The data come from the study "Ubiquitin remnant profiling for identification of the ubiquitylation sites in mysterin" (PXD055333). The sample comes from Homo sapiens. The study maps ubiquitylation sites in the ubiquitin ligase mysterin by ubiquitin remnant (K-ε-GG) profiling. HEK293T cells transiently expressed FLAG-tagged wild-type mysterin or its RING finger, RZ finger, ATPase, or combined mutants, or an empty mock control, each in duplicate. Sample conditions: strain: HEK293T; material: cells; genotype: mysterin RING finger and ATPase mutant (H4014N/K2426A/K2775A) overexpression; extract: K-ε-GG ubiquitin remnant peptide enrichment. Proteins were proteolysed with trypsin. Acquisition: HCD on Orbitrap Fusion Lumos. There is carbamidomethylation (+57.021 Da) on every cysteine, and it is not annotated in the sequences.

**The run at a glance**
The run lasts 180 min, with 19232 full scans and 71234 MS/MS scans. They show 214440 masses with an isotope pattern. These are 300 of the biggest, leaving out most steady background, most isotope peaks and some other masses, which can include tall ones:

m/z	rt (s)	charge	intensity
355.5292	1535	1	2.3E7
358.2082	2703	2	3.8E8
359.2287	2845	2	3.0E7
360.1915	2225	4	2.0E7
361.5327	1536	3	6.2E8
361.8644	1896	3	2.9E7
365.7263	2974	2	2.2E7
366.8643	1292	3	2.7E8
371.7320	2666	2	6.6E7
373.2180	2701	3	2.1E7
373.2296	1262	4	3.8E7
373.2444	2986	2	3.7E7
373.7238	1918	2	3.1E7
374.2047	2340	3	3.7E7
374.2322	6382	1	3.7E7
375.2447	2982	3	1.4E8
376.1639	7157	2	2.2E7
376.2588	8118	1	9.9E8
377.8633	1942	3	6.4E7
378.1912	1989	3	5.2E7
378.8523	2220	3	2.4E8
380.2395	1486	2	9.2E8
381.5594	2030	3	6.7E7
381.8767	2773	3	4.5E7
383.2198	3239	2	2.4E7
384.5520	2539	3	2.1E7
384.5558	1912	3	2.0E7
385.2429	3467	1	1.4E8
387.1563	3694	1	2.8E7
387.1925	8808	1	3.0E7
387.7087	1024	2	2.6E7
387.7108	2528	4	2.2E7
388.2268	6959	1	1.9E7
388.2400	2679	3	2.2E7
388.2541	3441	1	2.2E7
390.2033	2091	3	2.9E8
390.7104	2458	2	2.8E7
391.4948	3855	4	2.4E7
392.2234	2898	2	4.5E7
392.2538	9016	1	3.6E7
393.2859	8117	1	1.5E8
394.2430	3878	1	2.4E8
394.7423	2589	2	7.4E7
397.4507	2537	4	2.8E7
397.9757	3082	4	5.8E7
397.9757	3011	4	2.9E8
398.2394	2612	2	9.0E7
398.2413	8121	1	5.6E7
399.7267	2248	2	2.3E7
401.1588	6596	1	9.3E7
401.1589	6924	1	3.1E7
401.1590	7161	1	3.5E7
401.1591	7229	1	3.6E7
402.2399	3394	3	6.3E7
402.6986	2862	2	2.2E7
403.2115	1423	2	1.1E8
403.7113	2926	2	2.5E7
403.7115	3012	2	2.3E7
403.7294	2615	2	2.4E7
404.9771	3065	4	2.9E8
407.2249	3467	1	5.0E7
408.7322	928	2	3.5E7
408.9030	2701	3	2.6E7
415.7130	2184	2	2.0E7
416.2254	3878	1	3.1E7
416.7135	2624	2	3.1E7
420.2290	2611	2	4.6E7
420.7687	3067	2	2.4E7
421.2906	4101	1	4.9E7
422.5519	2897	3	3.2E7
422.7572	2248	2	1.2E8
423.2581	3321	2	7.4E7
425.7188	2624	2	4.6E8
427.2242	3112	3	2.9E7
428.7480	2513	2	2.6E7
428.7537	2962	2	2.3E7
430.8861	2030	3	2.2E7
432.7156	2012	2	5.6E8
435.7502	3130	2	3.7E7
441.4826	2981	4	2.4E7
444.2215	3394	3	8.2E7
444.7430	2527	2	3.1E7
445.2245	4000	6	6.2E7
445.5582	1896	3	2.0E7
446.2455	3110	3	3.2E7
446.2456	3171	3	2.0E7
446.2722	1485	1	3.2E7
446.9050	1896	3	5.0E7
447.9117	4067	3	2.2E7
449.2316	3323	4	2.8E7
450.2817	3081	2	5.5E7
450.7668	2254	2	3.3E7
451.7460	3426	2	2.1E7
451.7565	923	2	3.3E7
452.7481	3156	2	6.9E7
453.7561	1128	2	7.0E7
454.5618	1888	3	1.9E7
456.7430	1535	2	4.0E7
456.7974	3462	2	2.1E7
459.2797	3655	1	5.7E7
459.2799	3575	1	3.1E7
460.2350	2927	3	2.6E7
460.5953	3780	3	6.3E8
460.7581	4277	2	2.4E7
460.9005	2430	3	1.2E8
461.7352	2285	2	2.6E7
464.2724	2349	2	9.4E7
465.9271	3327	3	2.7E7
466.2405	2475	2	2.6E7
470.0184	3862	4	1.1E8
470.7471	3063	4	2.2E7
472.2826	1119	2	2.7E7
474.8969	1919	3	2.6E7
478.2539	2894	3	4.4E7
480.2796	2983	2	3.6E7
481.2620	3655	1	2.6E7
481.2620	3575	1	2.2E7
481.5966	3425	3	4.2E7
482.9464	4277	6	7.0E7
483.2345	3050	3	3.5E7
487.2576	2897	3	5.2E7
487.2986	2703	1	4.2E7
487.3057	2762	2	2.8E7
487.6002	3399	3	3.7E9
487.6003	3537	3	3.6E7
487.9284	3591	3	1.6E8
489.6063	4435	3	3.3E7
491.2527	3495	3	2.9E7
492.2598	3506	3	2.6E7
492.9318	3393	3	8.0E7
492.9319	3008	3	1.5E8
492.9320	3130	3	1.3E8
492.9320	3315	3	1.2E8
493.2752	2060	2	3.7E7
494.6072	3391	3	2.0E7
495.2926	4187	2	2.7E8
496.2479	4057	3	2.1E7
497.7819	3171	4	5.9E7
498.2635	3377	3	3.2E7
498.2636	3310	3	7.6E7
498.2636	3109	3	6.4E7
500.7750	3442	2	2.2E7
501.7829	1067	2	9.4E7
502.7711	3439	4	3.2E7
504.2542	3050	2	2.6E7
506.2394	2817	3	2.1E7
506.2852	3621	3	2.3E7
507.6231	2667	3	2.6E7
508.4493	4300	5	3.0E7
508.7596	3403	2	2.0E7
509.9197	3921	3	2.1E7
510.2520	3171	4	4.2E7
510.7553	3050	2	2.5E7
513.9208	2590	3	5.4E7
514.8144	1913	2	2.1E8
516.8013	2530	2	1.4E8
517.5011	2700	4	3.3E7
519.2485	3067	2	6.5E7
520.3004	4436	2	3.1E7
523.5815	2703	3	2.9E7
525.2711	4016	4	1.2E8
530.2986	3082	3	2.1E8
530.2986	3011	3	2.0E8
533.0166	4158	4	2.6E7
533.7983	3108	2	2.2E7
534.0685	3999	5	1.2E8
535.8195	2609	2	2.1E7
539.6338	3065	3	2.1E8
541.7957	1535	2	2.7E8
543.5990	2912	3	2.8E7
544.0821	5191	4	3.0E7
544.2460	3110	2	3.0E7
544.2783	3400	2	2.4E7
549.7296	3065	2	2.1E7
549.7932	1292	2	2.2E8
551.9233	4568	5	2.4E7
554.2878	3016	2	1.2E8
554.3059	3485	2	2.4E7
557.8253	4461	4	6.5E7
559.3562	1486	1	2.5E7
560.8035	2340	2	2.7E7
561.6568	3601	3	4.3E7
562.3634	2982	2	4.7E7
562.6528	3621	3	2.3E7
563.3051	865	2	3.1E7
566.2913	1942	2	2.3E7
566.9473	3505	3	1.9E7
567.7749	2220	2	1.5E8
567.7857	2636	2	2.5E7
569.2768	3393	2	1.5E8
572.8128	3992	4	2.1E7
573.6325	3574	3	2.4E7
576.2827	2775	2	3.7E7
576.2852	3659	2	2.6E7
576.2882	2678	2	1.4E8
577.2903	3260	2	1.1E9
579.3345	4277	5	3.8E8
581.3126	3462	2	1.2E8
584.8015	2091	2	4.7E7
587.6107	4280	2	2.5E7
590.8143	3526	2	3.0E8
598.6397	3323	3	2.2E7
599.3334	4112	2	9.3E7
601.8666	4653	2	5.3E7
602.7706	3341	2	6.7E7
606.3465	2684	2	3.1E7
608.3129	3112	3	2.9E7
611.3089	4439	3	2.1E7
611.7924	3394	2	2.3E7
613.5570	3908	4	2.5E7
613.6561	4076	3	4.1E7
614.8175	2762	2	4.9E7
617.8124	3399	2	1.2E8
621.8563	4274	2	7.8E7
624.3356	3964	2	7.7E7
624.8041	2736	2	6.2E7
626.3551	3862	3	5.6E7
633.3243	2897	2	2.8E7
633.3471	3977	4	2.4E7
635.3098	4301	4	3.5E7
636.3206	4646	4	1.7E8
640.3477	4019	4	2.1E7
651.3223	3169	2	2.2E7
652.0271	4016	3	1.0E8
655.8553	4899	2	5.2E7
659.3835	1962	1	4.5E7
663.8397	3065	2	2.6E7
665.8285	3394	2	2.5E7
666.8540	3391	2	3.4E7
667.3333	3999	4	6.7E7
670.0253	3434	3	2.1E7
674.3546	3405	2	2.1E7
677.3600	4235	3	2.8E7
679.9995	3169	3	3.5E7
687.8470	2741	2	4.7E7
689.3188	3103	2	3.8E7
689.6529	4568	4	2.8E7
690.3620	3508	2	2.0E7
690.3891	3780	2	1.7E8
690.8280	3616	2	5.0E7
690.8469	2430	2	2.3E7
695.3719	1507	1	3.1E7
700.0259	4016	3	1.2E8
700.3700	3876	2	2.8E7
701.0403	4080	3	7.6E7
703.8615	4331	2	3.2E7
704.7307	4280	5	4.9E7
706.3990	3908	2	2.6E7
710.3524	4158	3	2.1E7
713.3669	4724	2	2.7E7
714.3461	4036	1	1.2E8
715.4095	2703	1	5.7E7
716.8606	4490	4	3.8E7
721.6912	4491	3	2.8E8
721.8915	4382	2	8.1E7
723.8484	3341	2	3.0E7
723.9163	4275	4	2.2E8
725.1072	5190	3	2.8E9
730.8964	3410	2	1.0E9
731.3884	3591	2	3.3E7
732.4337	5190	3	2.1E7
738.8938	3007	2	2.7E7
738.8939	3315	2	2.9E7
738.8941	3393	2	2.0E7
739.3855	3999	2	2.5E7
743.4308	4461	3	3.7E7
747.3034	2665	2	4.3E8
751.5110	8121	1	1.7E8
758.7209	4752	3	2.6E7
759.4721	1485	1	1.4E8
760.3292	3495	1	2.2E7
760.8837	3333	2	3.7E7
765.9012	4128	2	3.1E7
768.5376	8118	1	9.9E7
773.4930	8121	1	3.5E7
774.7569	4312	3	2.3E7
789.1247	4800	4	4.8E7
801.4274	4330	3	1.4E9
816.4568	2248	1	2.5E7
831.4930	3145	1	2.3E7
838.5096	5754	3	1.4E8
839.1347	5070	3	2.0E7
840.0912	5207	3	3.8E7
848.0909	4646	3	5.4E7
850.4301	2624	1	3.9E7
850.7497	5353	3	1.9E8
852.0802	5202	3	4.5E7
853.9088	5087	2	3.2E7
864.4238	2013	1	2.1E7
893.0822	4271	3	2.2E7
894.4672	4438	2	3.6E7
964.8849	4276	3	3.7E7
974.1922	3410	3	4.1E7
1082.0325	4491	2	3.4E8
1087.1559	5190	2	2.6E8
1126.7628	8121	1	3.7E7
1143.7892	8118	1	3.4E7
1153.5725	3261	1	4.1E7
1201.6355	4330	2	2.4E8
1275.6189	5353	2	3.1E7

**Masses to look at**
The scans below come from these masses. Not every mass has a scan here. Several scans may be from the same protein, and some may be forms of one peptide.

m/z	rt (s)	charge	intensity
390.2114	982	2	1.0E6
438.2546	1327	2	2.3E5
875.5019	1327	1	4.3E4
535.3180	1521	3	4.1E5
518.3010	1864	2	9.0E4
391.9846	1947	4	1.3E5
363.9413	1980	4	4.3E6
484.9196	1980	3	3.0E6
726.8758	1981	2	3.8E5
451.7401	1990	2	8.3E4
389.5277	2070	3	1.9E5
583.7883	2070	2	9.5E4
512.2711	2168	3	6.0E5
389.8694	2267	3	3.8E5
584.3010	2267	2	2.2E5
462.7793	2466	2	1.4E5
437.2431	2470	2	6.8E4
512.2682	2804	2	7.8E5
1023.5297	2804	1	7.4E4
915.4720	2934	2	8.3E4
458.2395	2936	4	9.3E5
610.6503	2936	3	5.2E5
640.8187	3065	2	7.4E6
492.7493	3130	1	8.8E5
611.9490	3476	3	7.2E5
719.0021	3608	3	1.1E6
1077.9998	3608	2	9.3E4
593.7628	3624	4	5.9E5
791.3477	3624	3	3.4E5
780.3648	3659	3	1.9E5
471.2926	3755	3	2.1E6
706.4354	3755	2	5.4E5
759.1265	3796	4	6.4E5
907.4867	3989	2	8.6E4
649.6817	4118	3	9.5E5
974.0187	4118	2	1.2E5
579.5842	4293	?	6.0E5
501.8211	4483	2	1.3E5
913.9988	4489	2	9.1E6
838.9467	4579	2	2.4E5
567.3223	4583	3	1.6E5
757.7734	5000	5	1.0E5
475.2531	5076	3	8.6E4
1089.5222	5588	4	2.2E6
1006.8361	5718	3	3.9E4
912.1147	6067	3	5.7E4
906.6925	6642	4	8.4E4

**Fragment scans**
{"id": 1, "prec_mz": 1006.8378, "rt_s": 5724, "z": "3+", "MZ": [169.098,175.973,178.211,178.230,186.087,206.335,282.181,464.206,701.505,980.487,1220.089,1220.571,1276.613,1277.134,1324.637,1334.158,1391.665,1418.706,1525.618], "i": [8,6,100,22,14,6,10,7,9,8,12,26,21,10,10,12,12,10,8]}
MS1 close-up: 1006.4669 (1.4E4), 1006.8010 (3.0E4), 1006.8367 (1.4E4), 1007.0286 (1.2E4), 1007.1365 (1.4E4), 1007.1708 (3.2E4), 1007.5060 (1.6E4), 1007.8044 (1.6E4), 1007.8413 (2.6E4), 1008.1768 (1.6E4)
Top hit: GQPAIIDGELYNEVKVEESSWLIEDGK
Confidence: 0.60
Close rivals: none in contention
Assignments: b2 186.087; int(PAI) 282.181; y21²⁺ 1220.089; y22²⁺ 1276.613; b23-H2O²⁺ 1277.134; y23-NH3²⁺ 1324.637; y12 1391.665

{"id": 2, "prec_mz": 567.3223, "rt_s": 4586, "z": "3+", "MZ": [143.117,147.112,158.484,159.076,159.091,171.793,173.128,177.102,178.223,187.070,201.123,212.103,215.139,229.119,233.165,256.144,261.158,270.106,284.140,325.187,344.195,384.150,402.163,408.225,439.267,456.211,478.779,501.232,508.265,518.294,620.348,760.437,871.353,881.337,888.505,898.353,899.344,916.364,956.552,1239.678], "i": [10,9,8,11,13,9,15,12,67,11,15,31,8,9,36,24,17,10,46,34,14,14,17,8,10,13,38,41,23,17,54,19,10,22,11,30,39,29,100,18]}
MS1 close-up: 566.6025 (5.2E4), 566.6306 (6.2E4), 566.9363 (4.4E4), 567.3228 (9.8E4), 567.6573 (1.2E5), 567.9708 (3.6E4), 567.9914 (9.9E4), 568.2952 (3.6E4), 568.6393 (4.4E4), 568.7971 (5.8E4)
Top hit: LFTVPWPVK(gg)GSNIK
Confidence: 0.90
Close rivals: none in contention
Assignments: y1 147.112; immonium W 159.091; a2 233.165; b2 261.158; b3-H2O 344.195; int(PVK(gg)) 439.267; y8²⁺ 478.779; y5 518.294; b10²⁺ 620.348; y6 760.437; y8 956.552; b10 1239.678

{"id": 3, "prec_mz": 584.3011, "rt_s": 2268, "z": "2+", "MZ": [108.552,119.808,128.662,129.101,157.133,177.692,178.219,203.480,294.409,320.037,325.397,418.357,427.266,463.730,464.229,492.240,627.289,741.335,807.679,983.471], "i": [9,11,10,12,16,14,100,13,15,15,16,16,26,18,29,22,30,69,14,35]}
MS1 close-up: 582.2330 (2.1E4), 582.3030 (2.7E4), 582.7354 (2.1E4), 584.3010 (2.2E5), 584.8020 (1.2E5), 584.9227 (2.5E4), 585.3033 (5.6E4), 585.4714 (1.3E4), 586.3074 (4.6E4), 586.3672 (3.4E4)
Top hit: LAK(gg)NYGMTR
Confidence: 0.99
Close rivals: none in contention
Assignments: a2 157.133; b3 427.266; y4 464.229; y7²⁺ 492.240; y5 627.289; y6 741.335; y7 983.471

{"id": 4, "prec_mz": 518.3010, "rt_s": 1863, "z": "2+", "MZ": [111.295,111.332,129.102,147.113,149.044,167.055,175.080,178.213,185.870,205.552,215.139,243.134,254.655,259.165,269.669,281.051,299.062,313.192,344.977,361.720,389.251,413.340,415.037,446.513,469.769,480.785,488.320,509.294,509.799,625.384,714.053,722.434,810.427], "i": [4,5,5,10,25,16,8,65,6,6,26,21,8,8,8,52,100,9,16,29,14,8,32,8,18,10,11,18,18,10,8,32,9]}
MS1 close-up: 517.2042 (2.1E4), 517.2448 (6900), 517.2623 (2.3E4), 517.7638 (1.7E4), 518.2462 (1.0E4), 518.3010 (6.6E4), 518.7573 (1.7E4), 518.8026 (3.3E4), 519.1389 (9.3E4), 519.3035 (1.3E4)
Top hit: ELAPHVK(gg)K
Confidence: 0.99
Close rivals: none in contention
Assignments: y1-H2O 129.102; y1 147.113; a2 215.139; b2 243.134; y4²⁺ 313.192; y5²⁺ 361.720; y2 389.251; y3 488.320; parent-H2O²⁺ 509.294; parent-H2O²⁺ iso1 509.799; y4 625.384; y5 722.434

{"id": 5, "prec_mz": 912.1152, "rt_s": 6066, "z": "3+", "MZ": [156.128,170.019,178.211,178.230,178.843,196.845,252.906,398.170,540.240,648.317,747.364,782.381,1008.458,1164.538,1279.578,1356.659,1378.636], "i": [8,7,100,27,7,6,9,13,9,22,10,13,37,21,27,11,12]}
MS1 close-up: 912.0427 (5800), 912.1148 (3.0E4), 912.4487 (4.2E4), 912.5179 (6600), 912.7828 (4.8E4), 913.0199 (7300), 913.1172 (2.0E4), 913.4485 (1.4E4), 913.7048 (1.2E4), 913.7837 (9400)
Top hit: (pyro)-QATGGAAK(gg)VSQFLVDGVCTVANCVGK
Confidence: 0.90
Close rivals: none in contention
Assignments: b5 398.170; b7 540.240; y6 648.317; b8 782.381; y9 1008.458; y11 1164.538; y12 1279.578; y13 1378.636

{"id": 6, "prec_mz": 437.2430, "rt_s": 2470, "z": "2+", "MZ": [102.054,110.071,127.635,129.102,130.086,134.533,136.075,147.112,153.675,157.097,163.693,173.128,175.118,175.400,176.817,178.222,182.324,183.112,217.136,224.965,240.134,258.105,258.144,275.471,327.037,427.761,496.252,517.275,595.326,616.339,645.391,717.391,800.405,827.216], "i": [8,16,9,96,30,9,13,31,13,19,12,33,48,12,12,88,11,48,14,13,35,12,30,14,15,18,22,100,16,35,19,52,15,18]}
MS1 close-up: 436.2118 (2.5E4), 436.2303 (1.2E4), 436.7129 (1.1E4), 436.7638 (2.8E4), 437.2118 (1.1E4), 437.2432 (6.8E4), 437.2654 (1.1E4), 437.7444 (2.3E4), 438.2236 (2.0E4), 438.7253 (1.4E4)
Top hit: GVTVGEGVR
Confidence: 0.75
Close rivals: none in contention
Assignments: immonium E 102.054; a2 129.102; b2 157.097; y1 175.118; b3-H2O 240.134; b3 258.144; y5 517.275; y6 616.339; y7 717.391

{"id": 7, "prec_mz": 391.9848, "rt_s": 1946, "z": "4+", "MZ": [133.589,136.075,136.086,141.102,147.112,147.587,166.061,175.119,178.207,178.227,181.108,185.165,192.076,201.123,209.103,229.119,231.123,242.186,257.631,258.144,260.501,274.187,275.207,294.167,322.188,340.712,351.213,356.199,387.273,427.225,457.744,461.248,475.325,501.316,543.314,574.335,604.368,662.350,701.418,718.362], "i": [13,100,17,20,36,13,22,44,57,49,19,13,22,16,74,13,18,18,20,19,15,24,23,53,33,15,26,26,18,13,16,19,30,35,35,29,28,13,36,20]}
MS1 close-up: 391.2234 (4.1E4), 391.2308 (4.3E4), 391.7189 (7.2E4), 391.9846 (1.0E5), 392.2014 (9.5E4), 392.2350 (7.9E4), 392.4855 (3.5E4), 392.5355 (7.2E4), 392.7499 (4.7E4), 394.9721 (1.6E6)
Top hit: K(gg)HGSKLVPESLKK
Confidence: 0.45
Close rivals: KHGSK(gg)LVPESLKK 0.40
Positional isomers that this scan does not fully resolve.
Assignments (best match): y1 147.112; y2 275.207; y6²⁺ 351.213; y4 475.325; y5 604.368; y6 701.418

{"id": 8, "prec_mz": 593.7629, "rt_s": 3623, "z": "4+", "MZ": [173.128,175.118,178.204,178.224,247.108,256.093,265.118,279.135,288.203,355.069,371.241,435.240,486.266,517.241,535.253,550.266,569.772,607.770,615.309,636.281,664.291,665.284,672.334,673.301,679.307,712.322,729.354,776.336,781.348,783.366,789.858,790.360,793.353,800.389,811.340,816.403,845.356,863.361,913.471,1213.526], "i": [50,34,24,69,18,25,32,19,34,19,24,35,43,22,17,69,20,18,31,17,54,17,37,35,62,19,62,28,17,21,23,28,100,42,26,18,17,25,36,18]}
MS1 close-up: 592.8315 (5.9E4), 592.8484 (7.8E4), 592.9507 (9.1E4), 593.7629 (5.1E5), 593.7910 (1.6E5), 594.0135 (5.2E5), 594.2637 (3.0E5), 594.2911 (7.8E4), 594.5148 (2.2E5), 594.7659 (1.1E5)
Top hit: EYK(gg)EAIHDMNFSNEDM(ox)IR
Confidence: 0.99
Close rivals: none in contention
Assignments: y1 175.118; a2 265.118; y2 288.203; y3-CH4SO 371.241; y3 435.240; y4-CH4SO 486.266; b3-H2O 517.241; b3 535.253; y4 550.266; b9-NH3²⁺ 607.770; y5-CH4SO 615.309; b4 664.291; b10²⁺ 673.301; y5 679.307; y6-CH4SO 729.354; y6-NH3 776.336; b12-H2O²⁺ 781.348; b12²⁺ 790.360; y6 793.353; y7-NH3 863.361; b9-H2O 1213.526

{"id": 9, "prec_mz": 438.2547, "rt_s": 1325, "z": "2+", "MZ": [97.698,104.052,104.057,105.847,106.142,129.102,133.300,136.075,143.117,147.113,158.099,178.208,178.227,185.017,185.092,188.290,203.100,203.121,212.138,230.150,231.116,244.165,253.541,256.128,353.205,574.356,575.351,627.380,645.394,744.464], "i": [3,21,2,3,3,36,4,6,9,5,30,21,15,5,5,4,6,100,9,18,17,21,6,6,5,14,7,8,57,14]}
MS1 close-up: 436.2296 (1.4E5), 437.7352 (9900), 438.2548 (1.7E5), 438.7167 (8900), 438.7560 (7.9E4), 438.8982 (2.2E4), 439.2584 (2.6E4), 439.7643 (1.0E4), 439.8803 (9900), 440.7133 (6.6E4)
Top hit: MVATTKPK
Confidence: 0.99
Close rivals: none in contention
Assignments: immonium M 104.052; y1-H2O 129.102; y1 147.113; a2 203.121; int(TK-H2O) 212.138; int(TK) 230.150; b2 231.116; y2 244.165; y5 574.356; y6-H2O 627.380; y6 645.394; y7 744.464

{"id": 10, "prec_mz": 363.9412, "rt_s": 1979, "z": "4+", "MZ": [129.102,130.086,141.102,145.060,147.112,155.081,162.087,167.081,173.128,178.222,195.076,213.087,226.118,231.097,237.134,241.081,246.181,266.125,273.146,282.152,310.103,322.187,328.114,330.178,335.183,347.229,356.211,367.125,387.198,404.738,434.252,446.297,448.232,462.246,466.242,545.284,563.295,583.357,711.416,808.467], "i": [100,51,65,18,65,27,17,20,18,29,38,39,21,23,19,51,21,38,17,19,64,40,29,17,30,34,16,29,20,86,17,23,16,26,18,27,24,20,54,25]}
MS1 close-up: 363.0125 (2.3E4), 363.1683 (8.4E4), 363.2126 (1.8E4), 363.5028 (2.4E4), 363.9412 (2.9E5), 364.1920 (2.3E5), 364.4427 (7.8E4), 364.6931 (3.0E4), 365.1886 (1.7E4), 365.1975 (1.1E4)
Top hit: EESGK(gg)PGAHVTVK
Confidence: 0.99
Close rivals: none in contention
Assignments: y1-H2O 129.102; y1-NH3 130.086; y1 147.112; int(PGA) 226.118; a2 231.097; b2-H2O 241.081; y2 246.181; int(GAH) 266.125; b3-H2O 328.114; y3 347.229; y7²⁺ 356.211; int(SGK(gg)) 387.198; y8²⁺ 404.738; y4 446.297; int(PGAHV) 462.246; int(PGAHVT) 563.295; y5 583.357; y7 711.416; y8 808.467

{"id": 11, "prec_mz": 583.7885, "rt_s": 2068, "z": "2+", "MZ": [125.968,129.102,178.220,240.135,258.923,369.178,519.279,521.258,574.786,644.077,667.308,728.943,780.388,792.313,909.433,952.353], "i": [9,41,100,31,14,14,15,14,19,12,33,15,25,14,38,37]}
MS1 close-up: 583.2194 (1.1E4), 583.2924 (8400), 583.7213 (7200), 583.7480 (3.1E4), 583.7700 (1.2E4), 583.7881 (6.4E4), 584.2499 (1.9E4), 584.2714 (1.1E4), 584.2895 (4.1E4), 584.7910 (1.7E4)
Top hit: EKELGNDAYK
Confidence: 0.90
Close rivals: none in contention
Assignments: y1-H2O 129.102; b2-H2O 240.135; b3-H2O 369.178; parent-H2O²⁺ 574.786; y6 667.308; y7 780.388; y8 909.433

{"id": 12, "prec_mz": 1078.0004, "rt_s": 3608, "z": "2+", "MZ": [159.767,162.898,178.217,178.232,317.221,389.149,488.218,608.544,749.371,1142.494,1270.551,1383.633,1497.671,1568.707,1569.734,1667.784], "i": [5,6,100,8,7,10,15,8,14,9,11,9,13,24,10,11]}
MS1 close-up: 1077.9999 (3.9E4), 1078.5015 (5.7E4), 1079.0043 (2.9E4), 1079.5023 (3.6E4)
Top hit: MQEVVANLQYDDGSGMK(gg)R
Confidence: 0.90
Close rivals: none in contention
Assignments: b3 389.149; b4 488.218; y6 749.371; y9 1142.494; y10 1270.551; y11 1383.633; y12 1497.671; y13 1568.707; y14 1667.784

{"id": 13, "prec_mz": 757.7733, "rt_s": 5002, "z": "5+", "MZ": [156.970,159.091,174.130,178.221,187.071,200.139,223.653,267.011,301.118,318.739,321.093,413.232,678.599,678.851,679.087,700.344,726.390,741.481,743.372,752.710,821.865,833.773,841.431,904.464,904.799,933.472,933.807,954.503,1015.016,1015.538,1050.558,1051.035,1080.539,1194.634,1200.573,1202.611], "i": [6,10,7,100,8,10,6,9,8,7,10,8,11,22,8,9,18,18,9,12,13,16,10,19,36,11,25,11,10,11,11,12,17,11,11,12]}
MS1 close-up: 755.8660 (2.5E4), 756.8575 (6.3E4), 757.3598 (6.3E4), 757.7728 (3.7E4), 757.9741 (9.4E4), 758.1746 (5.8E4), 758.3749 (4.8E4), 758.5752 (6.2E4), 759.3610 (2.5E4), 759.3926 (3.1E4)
Top hit: GENINICWSPDGQTIAVGNKDDVVTFIDAK(gg)THR
Confidence: 0.90
Close rivals: none in contention
Assignments: immonium W 159.091; b2 187.071; b3 301.118; y3 413.232; y5 726.390; y22³⁺ 833.773; y6 841.431; y24³⁺ 904.464; y24³⁺ iso1 904.799; y25³⁺ 933.472; y25³⁺ iso1 933.807; y7 954.503; y17²⁺ 1015.016; y18²⁺ 1050.558; y9 1202.611

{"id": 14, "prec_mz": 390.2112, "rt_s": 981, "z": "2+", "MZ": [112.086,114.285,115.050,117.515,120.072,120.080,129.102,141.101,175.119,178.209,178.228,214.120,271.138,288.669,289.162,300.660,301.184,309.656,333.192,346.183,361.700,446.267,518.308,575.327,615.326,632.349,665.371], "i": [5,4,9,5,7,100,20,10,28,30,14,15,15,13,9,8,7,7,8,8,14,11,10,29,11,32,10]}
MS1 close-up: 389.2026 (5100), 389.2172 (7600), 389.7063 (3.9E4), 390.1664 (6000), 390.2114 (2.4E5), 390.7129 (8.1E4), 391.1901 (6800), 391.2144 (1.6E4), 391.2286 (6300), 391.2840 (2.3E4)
Top hit: unassigned

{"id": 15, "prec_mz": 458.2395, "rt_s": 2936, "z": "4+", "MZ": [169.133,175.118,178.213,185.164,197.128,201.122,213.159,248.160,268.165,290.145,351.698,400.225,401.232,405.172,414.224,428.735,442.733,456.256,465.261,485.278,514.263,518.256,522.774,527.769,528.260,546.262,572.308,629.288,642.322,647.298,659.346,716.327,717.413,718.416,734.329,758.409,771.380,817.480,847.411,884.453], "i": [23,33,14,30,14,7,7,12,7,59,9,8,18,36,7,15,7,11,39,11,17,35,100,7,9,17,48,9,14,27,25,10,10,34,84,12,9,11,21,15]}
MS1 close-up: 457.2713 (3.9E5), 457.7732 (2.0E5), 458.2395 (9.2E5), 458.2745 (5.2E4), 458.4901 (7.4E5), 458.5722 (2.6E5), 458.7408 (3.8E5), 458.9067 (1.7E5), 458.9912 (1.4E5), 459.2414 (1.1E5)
Top hit: VLERDQK(gg)LSELDDR
Confidence: 0.99
Close rivals: none in contention
Assignments: y1 175.118; a2 185.164; int(LS) 201.122; b2 213.159; y2 290.145; y3 405.172; int(LERD) 514.263; y4 518.256; y5-H2O 629.288; y5 647.298; y6 734.329; y7 847.411

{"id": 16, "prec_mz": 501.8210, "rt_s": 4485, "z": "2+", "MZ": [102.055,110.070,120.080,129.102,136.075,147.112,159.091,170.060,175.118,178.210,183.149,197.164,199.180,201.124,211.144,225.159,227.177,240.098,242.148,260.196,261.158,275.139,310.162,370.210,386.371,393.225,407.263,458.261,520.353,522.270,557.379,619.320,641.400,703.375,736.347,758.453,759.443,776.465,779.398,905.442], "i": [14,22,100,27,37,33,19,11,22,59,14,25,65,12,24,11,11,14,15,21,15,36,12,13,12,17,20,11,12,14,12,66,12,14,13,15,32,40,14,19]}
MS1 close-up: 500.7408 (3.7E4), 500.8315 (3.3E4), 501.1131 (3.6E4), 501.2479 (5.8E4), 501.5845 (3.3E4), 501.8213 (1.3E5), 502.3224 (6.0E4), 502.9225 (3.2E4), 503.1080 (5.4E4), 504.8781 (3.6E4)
Top hit: LLQQLFLK
Confidence: 0.85
Close rivals: none in contention
Assignments: immonium F 120.080; y1-H2O 129.102; y1 147.112; a2 199.180; b2 227.177; y2 260.196; int(LQQ) 370.210; y3 407.263; y4 520.353; y6-NH3 759.443; y6 776.465

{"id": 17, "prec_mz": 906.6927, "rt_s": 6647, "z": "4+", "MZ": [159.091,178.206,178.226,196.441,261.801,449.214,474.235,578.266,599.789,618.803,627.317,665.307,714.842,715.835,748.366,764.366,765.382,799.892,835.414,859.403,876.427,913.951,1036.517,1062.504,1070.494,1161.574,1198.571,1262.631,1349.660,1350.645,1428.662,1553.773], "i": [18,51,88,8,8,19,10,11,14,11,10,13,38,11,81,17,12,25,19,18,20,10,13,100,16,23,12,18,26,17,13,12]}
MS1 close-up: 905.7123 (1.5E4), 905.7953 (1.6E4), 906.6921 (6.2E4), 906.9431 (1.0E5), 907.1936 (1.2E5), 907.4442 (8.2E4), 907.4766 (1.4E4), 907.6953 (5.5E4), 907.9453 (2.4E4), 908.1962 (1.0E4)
Top hit: DK(gg)DGKSPLDGAMVVAASSVQGFSTVWQGLECAAK
Confidence: 0.45
Close rivals: DKDGK(gg)SPLDGAMVVAASSVQGFSTVWQGLECAAK 0.45
Positional isomers that this scan does not fully resolve.
Assignments (best match): immonium W 159.091; y4 449.214; int(STVW) 474.235; y5 578.266; b11²⁺ 599.789; b12²⁺ 665.307; b13²⁺ 714.842; y7 748.366; b14²⁺ 764.366; b15²⁺ 799.892; b16²⁺ 835.414; y8-NH3 859.403; y8 876.427; y9 1062.504; b9 1070.494; y10 1161.574; b11 1198.571; y11 1262.631; y12 1349.660; b13 1428.662

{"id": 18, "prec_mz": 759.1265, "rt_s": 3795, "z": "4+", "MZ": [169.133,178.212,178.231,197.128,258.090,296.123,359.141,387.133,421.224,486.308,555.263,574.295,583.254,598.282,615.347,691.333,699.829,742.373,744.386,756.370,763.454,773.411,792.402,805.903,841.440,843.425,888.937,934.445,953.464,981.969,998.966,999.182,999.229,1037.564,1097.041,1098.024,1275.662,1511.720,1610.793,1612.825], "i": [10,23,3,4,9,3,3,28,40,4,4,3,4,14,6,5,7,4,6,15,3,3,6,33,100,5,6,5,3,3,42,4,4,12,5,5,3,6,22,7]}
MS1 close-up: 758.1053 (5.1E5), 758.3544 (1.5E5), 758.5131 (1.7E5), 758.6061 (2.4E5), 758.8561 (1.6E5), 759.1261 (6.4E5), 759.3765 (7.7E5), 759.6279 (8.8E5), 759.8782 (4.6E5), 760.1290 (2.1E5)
Top hit: AKDTSSEEVNLSHIVPCEPVPEEKPK(gg)
Confidence: 0.55
Close rivals: AKDTSSEEVNLSHIVPCEPVPEEK(gg)PK 0.35
Positional isomers that this scan does not fully resolve.
Assignments (best match): int(VP-CO) 169.133; int(VP) 197.128; int(PC) 258.090; int(PCE) 387.133; y6²⁺ 421.224; y3 486.308; int(PCEPV) 583.254; y4 615.347; b13²⁺ 699.829; y5 744.386; b14²⁺ 756.370; b15²⁺ 805.903; y6 841.440; b17²⁺ 934.445; b18²⁺ 998.966; y8 1037.564; b20²⁺ 1097.041; b14 1511.720; b15 1610.793

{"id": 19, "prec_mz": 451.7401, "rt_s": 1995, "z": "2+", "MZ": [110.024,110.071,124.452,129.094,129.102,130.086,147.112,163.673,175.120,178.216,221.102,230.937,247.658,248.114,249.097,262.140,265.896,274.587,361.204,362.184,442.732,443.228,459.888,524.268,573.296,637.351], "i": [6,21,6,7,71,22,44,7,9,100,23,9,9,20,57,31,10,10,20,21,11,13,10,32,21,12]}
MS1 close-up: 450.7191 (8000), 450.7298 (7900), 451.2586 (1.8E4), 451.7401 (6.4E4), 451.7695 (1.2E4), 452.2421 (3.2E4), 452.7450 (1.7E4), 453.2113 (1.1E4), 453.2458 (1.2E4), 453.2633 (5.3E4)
Top hit: QHLYVDK
Confidence: 0.95
Close rivals: none in contention
Assignments: immonium H 110.071; y1-H2O 129.102; y1-NH3 130.086; y1 147.112; b2-H2O 248.114; b2-NH3 249.097; y2 262.140; y3 361.204; b3-NH3 362.184; parent-H2O²⁺ 442.732; parent-NH3²⁺ 443.228; y4 524.268; y5 637.351

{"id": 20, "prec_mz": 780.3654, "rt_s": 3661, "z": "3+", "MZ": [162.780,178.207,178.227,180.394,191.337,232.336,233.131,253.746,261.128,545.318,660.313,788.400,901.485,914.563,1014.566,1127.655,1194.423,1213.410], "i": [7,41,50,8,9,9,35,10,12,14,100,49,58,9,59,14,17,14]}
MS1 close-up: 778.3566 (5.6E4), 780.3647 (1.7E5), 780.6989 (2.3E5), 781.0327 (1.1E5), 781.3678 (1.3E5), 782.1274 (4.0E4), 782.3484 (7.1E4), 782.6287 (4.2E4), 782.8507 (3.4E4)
Top hit: M(ox)LGETCADCGTILLQDK(gg)QR
Confidence: 0.90
Close rivals: none in contention
Assignments: a2 233.131; b2 261.128; y3 545.318; y5 788.400; y6 901.485; y7 1014.566; y8 1127.655; b11-H2O 1194.423

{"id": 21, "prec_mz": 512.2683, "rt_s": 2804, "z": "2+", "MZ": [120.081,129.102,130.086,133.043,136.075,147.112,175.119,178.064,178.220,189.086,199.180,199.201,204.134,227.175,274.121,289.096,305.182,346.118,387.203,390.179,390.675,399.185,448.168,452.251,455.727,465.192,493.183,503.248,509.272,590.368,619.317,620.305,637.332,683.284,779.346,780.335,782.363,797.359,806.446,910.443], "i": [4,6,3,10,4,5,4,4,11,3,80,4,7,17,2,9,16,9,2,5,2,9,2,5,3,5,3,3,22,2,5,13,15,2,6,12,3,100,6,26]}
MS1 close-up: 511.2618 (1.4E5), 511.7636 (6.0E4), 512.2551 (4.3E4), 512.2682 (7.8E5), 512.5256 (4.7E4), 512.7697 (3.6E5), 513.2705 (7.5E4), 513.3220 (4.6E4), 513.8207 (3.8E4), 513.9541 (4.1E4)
Top hit: IICQGFTGK
Confidence: 0.99
Close rivals: none in contention
Assignments: immonium F 120.081; y1-H2O 129.102; y1-NH3 130.086; immonium C(cam) 133.043; y1 147.112; a2 199.180; y2 204.134; b2 227.175; int(IC) 274.121; int(CQ) 289.096; y3 305.182; int(CQG) 346.118; b3 387.203; y7-H2O²⁺ 390.179; y7-NH3²⁺ 390.675; y7²⁺ 399.185; y4 452.251; y8²⁺ 455.727; int(CQGF) 493.183; y5 509.272; y6-H2O 619.317; y6-NH3 620.305; y6 637.332; y7-H2O 779.346; y7-NH3 780.335; y7 797.359; y8 910.443

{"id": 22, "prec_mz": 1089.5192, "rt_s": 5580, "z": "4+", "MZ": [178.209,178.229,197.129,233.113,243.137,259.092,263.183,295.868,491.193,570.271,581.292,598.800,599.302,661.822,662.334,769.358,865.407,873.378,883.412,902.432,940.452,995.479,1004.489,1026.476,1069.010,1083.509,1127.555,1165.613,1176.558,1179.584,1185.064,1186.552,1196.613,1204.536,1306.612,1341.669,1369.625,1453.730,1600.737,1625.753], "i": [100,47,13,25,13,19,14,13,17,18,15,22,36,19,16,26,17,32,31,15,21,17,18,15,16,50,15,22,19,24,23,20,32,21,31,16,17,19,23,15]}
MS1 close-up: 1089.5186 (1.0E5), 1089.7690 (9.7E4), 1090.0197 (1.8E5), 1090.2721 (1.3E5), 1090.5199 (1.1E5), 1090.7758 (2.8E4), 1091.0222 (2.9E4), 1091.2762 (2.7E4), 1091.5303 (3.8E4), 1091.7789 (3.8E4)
Top hit: not identified

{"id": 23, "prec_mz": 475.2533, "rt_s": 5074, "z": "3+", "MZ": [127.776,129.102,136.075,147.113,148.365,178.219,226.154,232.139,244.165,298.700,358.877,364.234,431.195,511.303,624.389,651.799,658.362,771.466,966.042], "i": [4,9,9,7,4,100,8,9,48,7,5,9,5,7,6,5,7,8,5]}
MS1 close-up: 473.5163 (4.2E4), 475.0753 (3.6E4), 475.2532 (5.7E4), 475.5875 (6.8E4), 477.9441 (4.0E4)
Top hit: LLHFLFMYDPK
Confidence: 0.99
Close rivals: none in contention
Assignments: y1-H2O 129.102; immonium Y 136.075; y1 147.113; y2-H2O 226.154; y2 244.165; b3 364.234; b4 511.303; b5 624.389; b6 771.466

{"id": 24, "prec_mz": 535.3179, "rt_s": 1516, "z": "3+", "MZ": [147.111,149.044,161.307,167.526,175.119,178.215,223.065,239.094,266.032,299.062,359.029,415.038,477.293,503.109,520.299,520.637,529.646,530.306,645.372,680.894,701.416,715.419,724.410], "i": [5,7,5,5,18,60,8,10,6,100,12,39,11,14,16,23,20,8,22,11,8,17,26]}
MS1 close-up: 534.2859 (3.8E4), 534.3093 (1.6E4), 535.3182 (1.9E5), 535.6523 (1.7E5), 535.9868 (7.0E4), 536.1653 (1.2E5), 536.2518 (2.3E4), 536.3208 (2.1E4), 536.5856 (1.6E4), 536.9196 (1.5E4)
Top hit: no confident match

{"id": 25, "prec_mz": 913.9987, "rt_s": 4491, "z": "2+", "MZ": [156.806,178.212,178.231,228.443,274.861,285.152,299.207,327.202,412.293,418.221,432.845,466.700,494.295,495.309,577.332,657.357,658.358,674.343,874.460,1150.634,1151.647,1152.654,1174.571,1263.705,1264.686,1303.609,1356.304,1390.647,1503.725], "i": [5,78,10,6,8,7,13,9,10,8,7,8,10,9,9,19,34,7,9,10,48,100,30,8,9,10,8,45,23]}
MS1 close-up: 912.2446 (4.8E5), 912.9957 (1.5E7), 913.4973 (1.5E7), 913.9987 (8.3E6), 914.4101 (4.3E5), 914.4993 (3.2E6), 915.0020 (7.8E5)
Top hit: no peptide assigned

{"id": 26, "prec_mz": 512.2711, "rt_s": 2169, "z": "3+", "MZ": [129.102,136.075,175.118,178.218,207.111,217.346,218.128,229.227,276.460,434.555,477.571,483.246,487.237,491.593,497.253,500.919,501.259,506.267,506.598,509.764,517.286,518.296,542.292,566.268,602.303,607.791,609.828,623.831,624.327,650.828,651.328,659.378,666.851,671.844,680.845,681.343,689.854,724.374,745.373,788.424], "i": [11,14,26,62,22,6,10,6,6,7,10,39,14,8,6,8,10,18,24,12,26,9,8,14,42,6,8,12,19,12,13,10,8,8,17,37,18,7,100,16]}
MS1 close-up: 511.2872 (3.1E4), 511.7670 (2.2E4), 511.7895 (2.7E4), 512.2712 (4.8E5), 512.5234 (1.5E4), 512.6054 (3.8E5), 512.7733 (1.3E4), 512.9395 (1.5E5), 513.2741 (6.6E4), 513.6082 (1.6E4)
Top hit: unidentified

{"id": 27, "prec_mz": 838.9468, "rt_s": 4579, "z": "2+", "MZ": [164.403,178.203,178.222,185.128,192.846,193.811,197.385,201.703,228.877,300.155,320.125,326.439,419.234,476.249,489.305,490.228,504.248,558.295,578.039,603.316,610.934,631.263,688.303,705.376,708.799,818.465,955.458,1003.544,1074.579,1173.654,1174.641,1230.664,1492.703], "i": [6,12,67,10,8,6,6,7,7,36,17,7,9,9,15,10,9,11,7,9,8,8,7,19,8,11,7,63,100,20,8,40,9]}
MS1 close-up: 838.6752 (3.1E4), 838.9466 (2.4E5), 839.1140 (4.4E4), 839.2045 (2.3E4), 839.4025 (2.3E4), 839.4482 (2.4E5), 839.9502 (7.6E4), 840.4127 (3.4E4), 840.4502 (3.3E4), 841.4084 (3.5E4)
Top hit: LADFGVAGQLTDTQIK
Confidence: 0.99
Close rivals: none in contention
Assignments: b2 185.128; b3 300.155; int(DFG) 320.125; a5 476.249; y4 489.305; b5 504.248; b6 603.316; y6 705.376; y7 818.465; y9 1003.544; y10 1074.579; y11 1173.654; y12 1230.664

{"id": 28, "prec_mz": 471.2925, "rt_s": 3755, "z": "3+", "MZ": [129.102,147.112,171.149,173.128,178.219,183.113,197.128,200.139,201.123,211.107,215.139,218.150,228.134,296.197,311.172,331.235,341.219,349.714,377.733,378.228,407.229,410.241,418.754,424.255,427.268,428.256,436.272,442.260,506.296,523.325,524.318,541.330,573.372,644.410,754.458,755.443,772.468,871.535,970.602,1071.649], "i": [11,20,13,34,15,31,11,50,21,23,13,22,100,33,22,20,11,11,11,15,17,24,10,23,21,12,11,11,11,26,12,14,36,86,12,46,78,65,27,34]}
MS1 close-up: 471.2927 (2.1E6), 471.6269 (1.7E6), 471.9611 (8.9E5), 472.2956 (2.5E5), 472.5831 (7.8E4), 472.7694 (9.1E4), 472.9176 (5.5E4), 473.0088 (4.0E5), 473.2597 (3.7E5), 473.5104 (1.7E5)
Top hit: LNITVVQAK(gg)LAK
Confidence: 0.99
Close rivals: none in contention
Assignments: y1-H2O 129.102; y1 147.112; int(IT-H2O) 197.128; a2 200.139; y2-NH3 201.123; b2-NH3 211.107; int(IT) 215.139; y2 218.150; b2 228.134; y3 331.235; b3 341.219; y6-NH3²⁺ 378.228; b4-H2O 424.255; int(AK(gg)L) 427.268; y7²⁺ 436.272; b4 442.260; b5-H2O 523.325; b5 541.330; y4 573.372; y5 644.410; y6-NH3 755.443; y6 772.468; y7 871.535; y8 970.602; y9 1071.649

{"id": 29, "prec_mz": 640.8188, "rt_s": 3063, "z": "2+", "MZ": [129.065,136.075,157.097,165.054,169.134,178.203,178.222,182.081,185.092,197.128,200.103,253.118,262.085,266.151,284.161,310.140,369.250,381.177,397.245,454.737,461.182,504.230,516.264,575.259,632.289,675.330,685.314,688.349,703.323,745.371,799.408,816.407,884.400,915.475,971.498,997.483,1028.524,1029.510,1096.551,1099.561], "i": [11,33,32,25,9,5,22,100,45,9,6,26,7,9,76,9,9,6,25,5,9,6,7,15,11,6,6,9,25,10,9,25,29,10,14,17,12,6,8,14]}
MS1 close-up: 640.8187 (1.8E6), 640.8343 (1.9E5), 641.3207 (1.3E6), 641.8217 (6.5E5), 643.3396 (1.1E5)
Top hit: SPVLK(gg)CTAGAY
Confidence: 0.99
Close rivals: none in contention
Assignments: int(AG) 129.065; immonium Y 136.075; a2 157.097; int(PV-CO) 169.134; y1 182.081; b2 185.092; int(PV) 197.128; int(AGA) 200.103; y2 253.118; int(CT) 262.085; b3-H2O 266.151; b3 284.161; y3 310.140; a4 369.250; y4 381.177; b4 397.245; int(LK(gg)C) 516.264; int(K(gg)CTA) 575.259; b6 799.408; y7 884.400; b8 971.498; y8 997.483; b9 1028.524; y9 1096.551; b10 1099.561

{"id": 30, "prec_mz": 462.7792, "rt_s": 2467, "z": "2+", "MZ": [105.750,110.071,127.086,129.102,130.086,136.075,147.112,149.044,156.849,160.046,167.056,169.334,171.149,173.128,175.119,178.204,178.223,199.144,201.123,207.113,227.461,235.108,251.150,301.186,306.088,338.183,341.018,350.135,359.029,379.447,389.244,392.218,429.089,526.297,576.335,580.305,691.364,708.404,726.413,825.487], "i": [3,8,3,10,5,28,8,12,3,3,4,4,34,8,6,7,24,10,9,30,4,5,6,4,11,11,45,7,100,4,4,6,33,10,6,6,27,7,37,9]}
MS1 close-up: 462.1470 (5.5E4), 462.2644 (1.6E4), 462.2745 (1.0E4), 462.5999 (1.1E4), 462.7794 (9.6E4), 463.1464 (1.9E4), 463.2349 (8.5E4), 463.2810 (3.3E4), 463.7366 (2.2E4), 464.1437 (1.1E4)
Top hit: VVTVHLEK
Confidence: 0.90
Close rivals: none in contention
Assignments: immonium H 110.071; y1-H2O 129.102; y1-NH3 130.086; y1 147.112; a2 171.149; b2 199.144; int(TVH) 338.183; y4 526.297; y6-H2O 708.404; y6 726.413; y7 825.487

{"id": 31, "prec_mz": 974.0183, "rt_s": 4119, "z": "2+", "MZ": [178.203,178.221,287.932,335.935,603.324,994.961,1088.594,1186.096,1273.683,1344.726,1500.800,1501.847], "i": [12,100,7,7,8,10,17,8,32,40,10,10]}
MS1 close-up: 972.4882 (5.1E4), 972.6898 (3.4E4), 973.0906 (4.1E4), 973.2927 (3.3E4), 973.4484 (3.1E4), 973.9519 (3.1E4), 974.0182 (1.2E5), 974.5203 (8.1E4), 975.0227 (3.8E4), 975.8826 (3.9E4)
Against scan 27, the neutral mass is about 270.14 Da heavier. Recurring here: scan 27's b6. Shifted by that mass: scan 27's y7 to 1088.594 (y8 here), y9 to 1273.683 (y10 here), y10 to 1344.726 (y11 here), y12 to 1500.800 (y13 here).
Top hit: LADFGVAGQLTDTQIK(gg)R
Confidence: 0.90
Close rivals: none in contention
Assignments: b6 603.324; y8 1088.594; y10 1273.683; y11 1344.726; y13 1500.800

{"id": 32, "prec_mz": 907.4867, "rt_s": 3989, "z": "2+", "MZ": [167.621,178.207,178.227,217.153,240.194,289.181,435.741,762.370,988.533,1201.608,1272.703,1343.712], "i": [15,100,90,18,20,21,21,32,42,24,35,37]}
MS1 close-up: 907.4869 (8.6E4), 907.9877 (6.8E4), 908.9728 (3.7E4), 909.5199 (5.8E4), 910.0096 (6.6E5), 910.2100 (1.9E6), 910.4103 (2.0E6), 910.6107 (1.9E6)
Top hit: DIK(gg)AANVLLSEQGDVK
Confidence: 0.90
Close rivals: none in contention
Assignments: y7 762.370; y9 988.533; y12 1272.703; y13 1343.712

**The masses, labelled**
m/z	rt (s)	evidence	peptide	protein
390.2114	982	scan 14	unknown	-
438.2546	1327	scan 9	MVATTKPK	NOLC1
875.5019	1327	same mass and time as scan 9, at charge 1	MVATTKPK	NOLC1
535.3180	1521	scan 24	unknown	-
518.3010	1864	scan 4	ELAPHVK(gg)K	SPART
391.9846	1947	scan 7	K(gg)HGSKLVPESLKK (site uncertain)	SPART
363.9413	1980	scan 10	EESGK(gg)PGAHVTVK	HNRNPA2B1
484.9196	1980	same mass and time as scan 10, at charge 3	EESGK(gg)PGAHVTVK	HNRNPA2B1
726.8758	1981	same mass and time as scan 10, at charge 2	EESGK(gg)PGAHVTVK	HNRNPA2B1
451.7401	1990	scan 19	QHLYVDK	SUCLG1
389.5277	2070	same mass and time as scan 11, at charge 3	EKELGNDAYK	STIP1
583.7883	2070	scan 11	EKELGNDAYK	STIP1
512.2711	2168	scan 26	unknown	-
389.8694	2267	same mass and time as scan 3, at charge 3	LAK(gg)NYGMTR	TOLLIP
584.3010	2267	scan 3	LAK(gg)NYGMTR	TOLLIP
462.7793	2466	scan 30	VVTVHLEK	NUDC
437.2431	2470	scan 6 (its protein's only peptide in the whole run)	GVTVGEGVR (uncertain)	GMPPA, if the peptide is right (rests on one peptide)
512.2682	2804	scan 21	IICQGFTGK	SUCLG1
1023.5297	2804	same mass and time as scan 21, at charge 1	IICQGFTGK	SUCLG1
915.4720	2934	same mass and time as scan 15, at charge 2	VLERDQK(gg)LSELDDR	VAMP3 (or a close relative)
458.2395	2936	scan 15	VLERDQK(gg)LSELDDR	VAMP3 (or a close relative)
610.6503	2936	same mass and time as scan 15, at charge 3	VLERDQK(gg)LSELDDR	VAMP3 (or a close relative)
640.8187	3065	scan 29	SPVLK(gg)CTAGAY	SPART
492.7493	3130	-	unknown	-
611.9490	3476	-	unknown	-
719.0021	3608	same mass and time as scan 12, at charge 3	MQEVVANLQYDDGSGMK(gg)R	DDB1
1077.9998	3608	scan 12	MQEVVANLQYDDGSGMK(gg)R	DDB1
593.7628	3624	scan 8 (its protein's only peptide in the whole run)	EYK(gg)EAIHDMNFSNEDM(ox)IR	TCEAL4 (rests on one peptide)
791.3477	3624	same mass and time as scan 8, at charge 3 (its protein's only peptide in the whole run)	EYK(gg)EAIHDMNFSNEDM(ox)IR	TCEAL4 (rests on one peptide)
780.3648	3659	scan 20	M(ox)LGETCADCGTILLQDK(gg)QR	ZNRD2
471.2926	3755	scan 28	LNITVVQAK(gg)LAK	TOLLIP
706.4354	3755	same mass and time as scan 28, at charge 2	LNITVVQAK(gg)LAK	TOLLIP
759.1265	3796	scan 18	AKDTSSEEVNLSHIVPCEPVPEEKPK(gg) (site uncertain)	SPART
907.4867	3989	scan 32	DIK(gg)AANVLLSEQGDVK	STK26 (or a close relative)
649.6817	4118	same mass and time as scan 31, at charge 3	LADFGVAGQLTDTQIK(gg)R	STK26 (or a close relative)
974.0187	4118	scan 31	LADFGVAGQLTDTQIK(gg)R	STK26 (or a close relative)
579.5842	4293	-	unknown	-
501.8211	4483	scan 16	LLQQLFLK	BCCIP
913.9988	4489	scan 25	unknown	-
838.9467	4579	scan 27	LADFGVAGQLTDTQIK	STK26 (or a close relative)
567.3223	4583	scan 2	LFTVPWPVK(gg)GSNIK	FTO
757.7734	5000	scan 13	GENINICWSPDGQTIAVGNKDDVVTFIDAK(gg)THR	THOC3
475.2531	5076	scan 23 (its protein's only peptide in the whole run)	LLHFLFMYDPK	CDK10 (rests on one peptide)
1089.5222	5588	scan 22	unknown	-
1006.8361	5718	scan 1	GQPAIIDGELYNEVKVEESSWLIEDGK (uncertain)	NUDC, if the peptide is right
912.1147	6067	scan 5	(pyro)-QATGGAAK(gg)VSQFLVDGVCTVANCVGK	SPART
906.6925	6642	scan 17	DK(gg)DGKSPLDGAMVVAASSVQGFSTVWQGLECAAK (site uncertain)	SPART

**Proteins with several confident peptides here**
- Scans 3 and 28: 2 peptides of Toll-interacting protein (TOLLIP, Q9H0E2). These scans cover residues 55-72 of its 274 residues.
- Scans 4, 5, 7, 17, 18 and 29: 6 peptides of Spartin (SPART, Q8N0X7). These scans cover residues 283-293, 389-414 and 482-561 of its 666 residues.
- Scans 19 and 21: 2 peptides of Succinate--CoA ligase [ADP/GDP-forming] subunit alpha, mitochondrial (SUCLG1, P53597). These scans cover residues 48-54 and 58-66 of its 346 residues.
- Scans 27, 31 and 32: 3 peptides of Serine/threonine-protein kinase 26 (STK26, Q9P289). These scans cover residues 144-176 of its 416 residues. Each could also come from a close relative.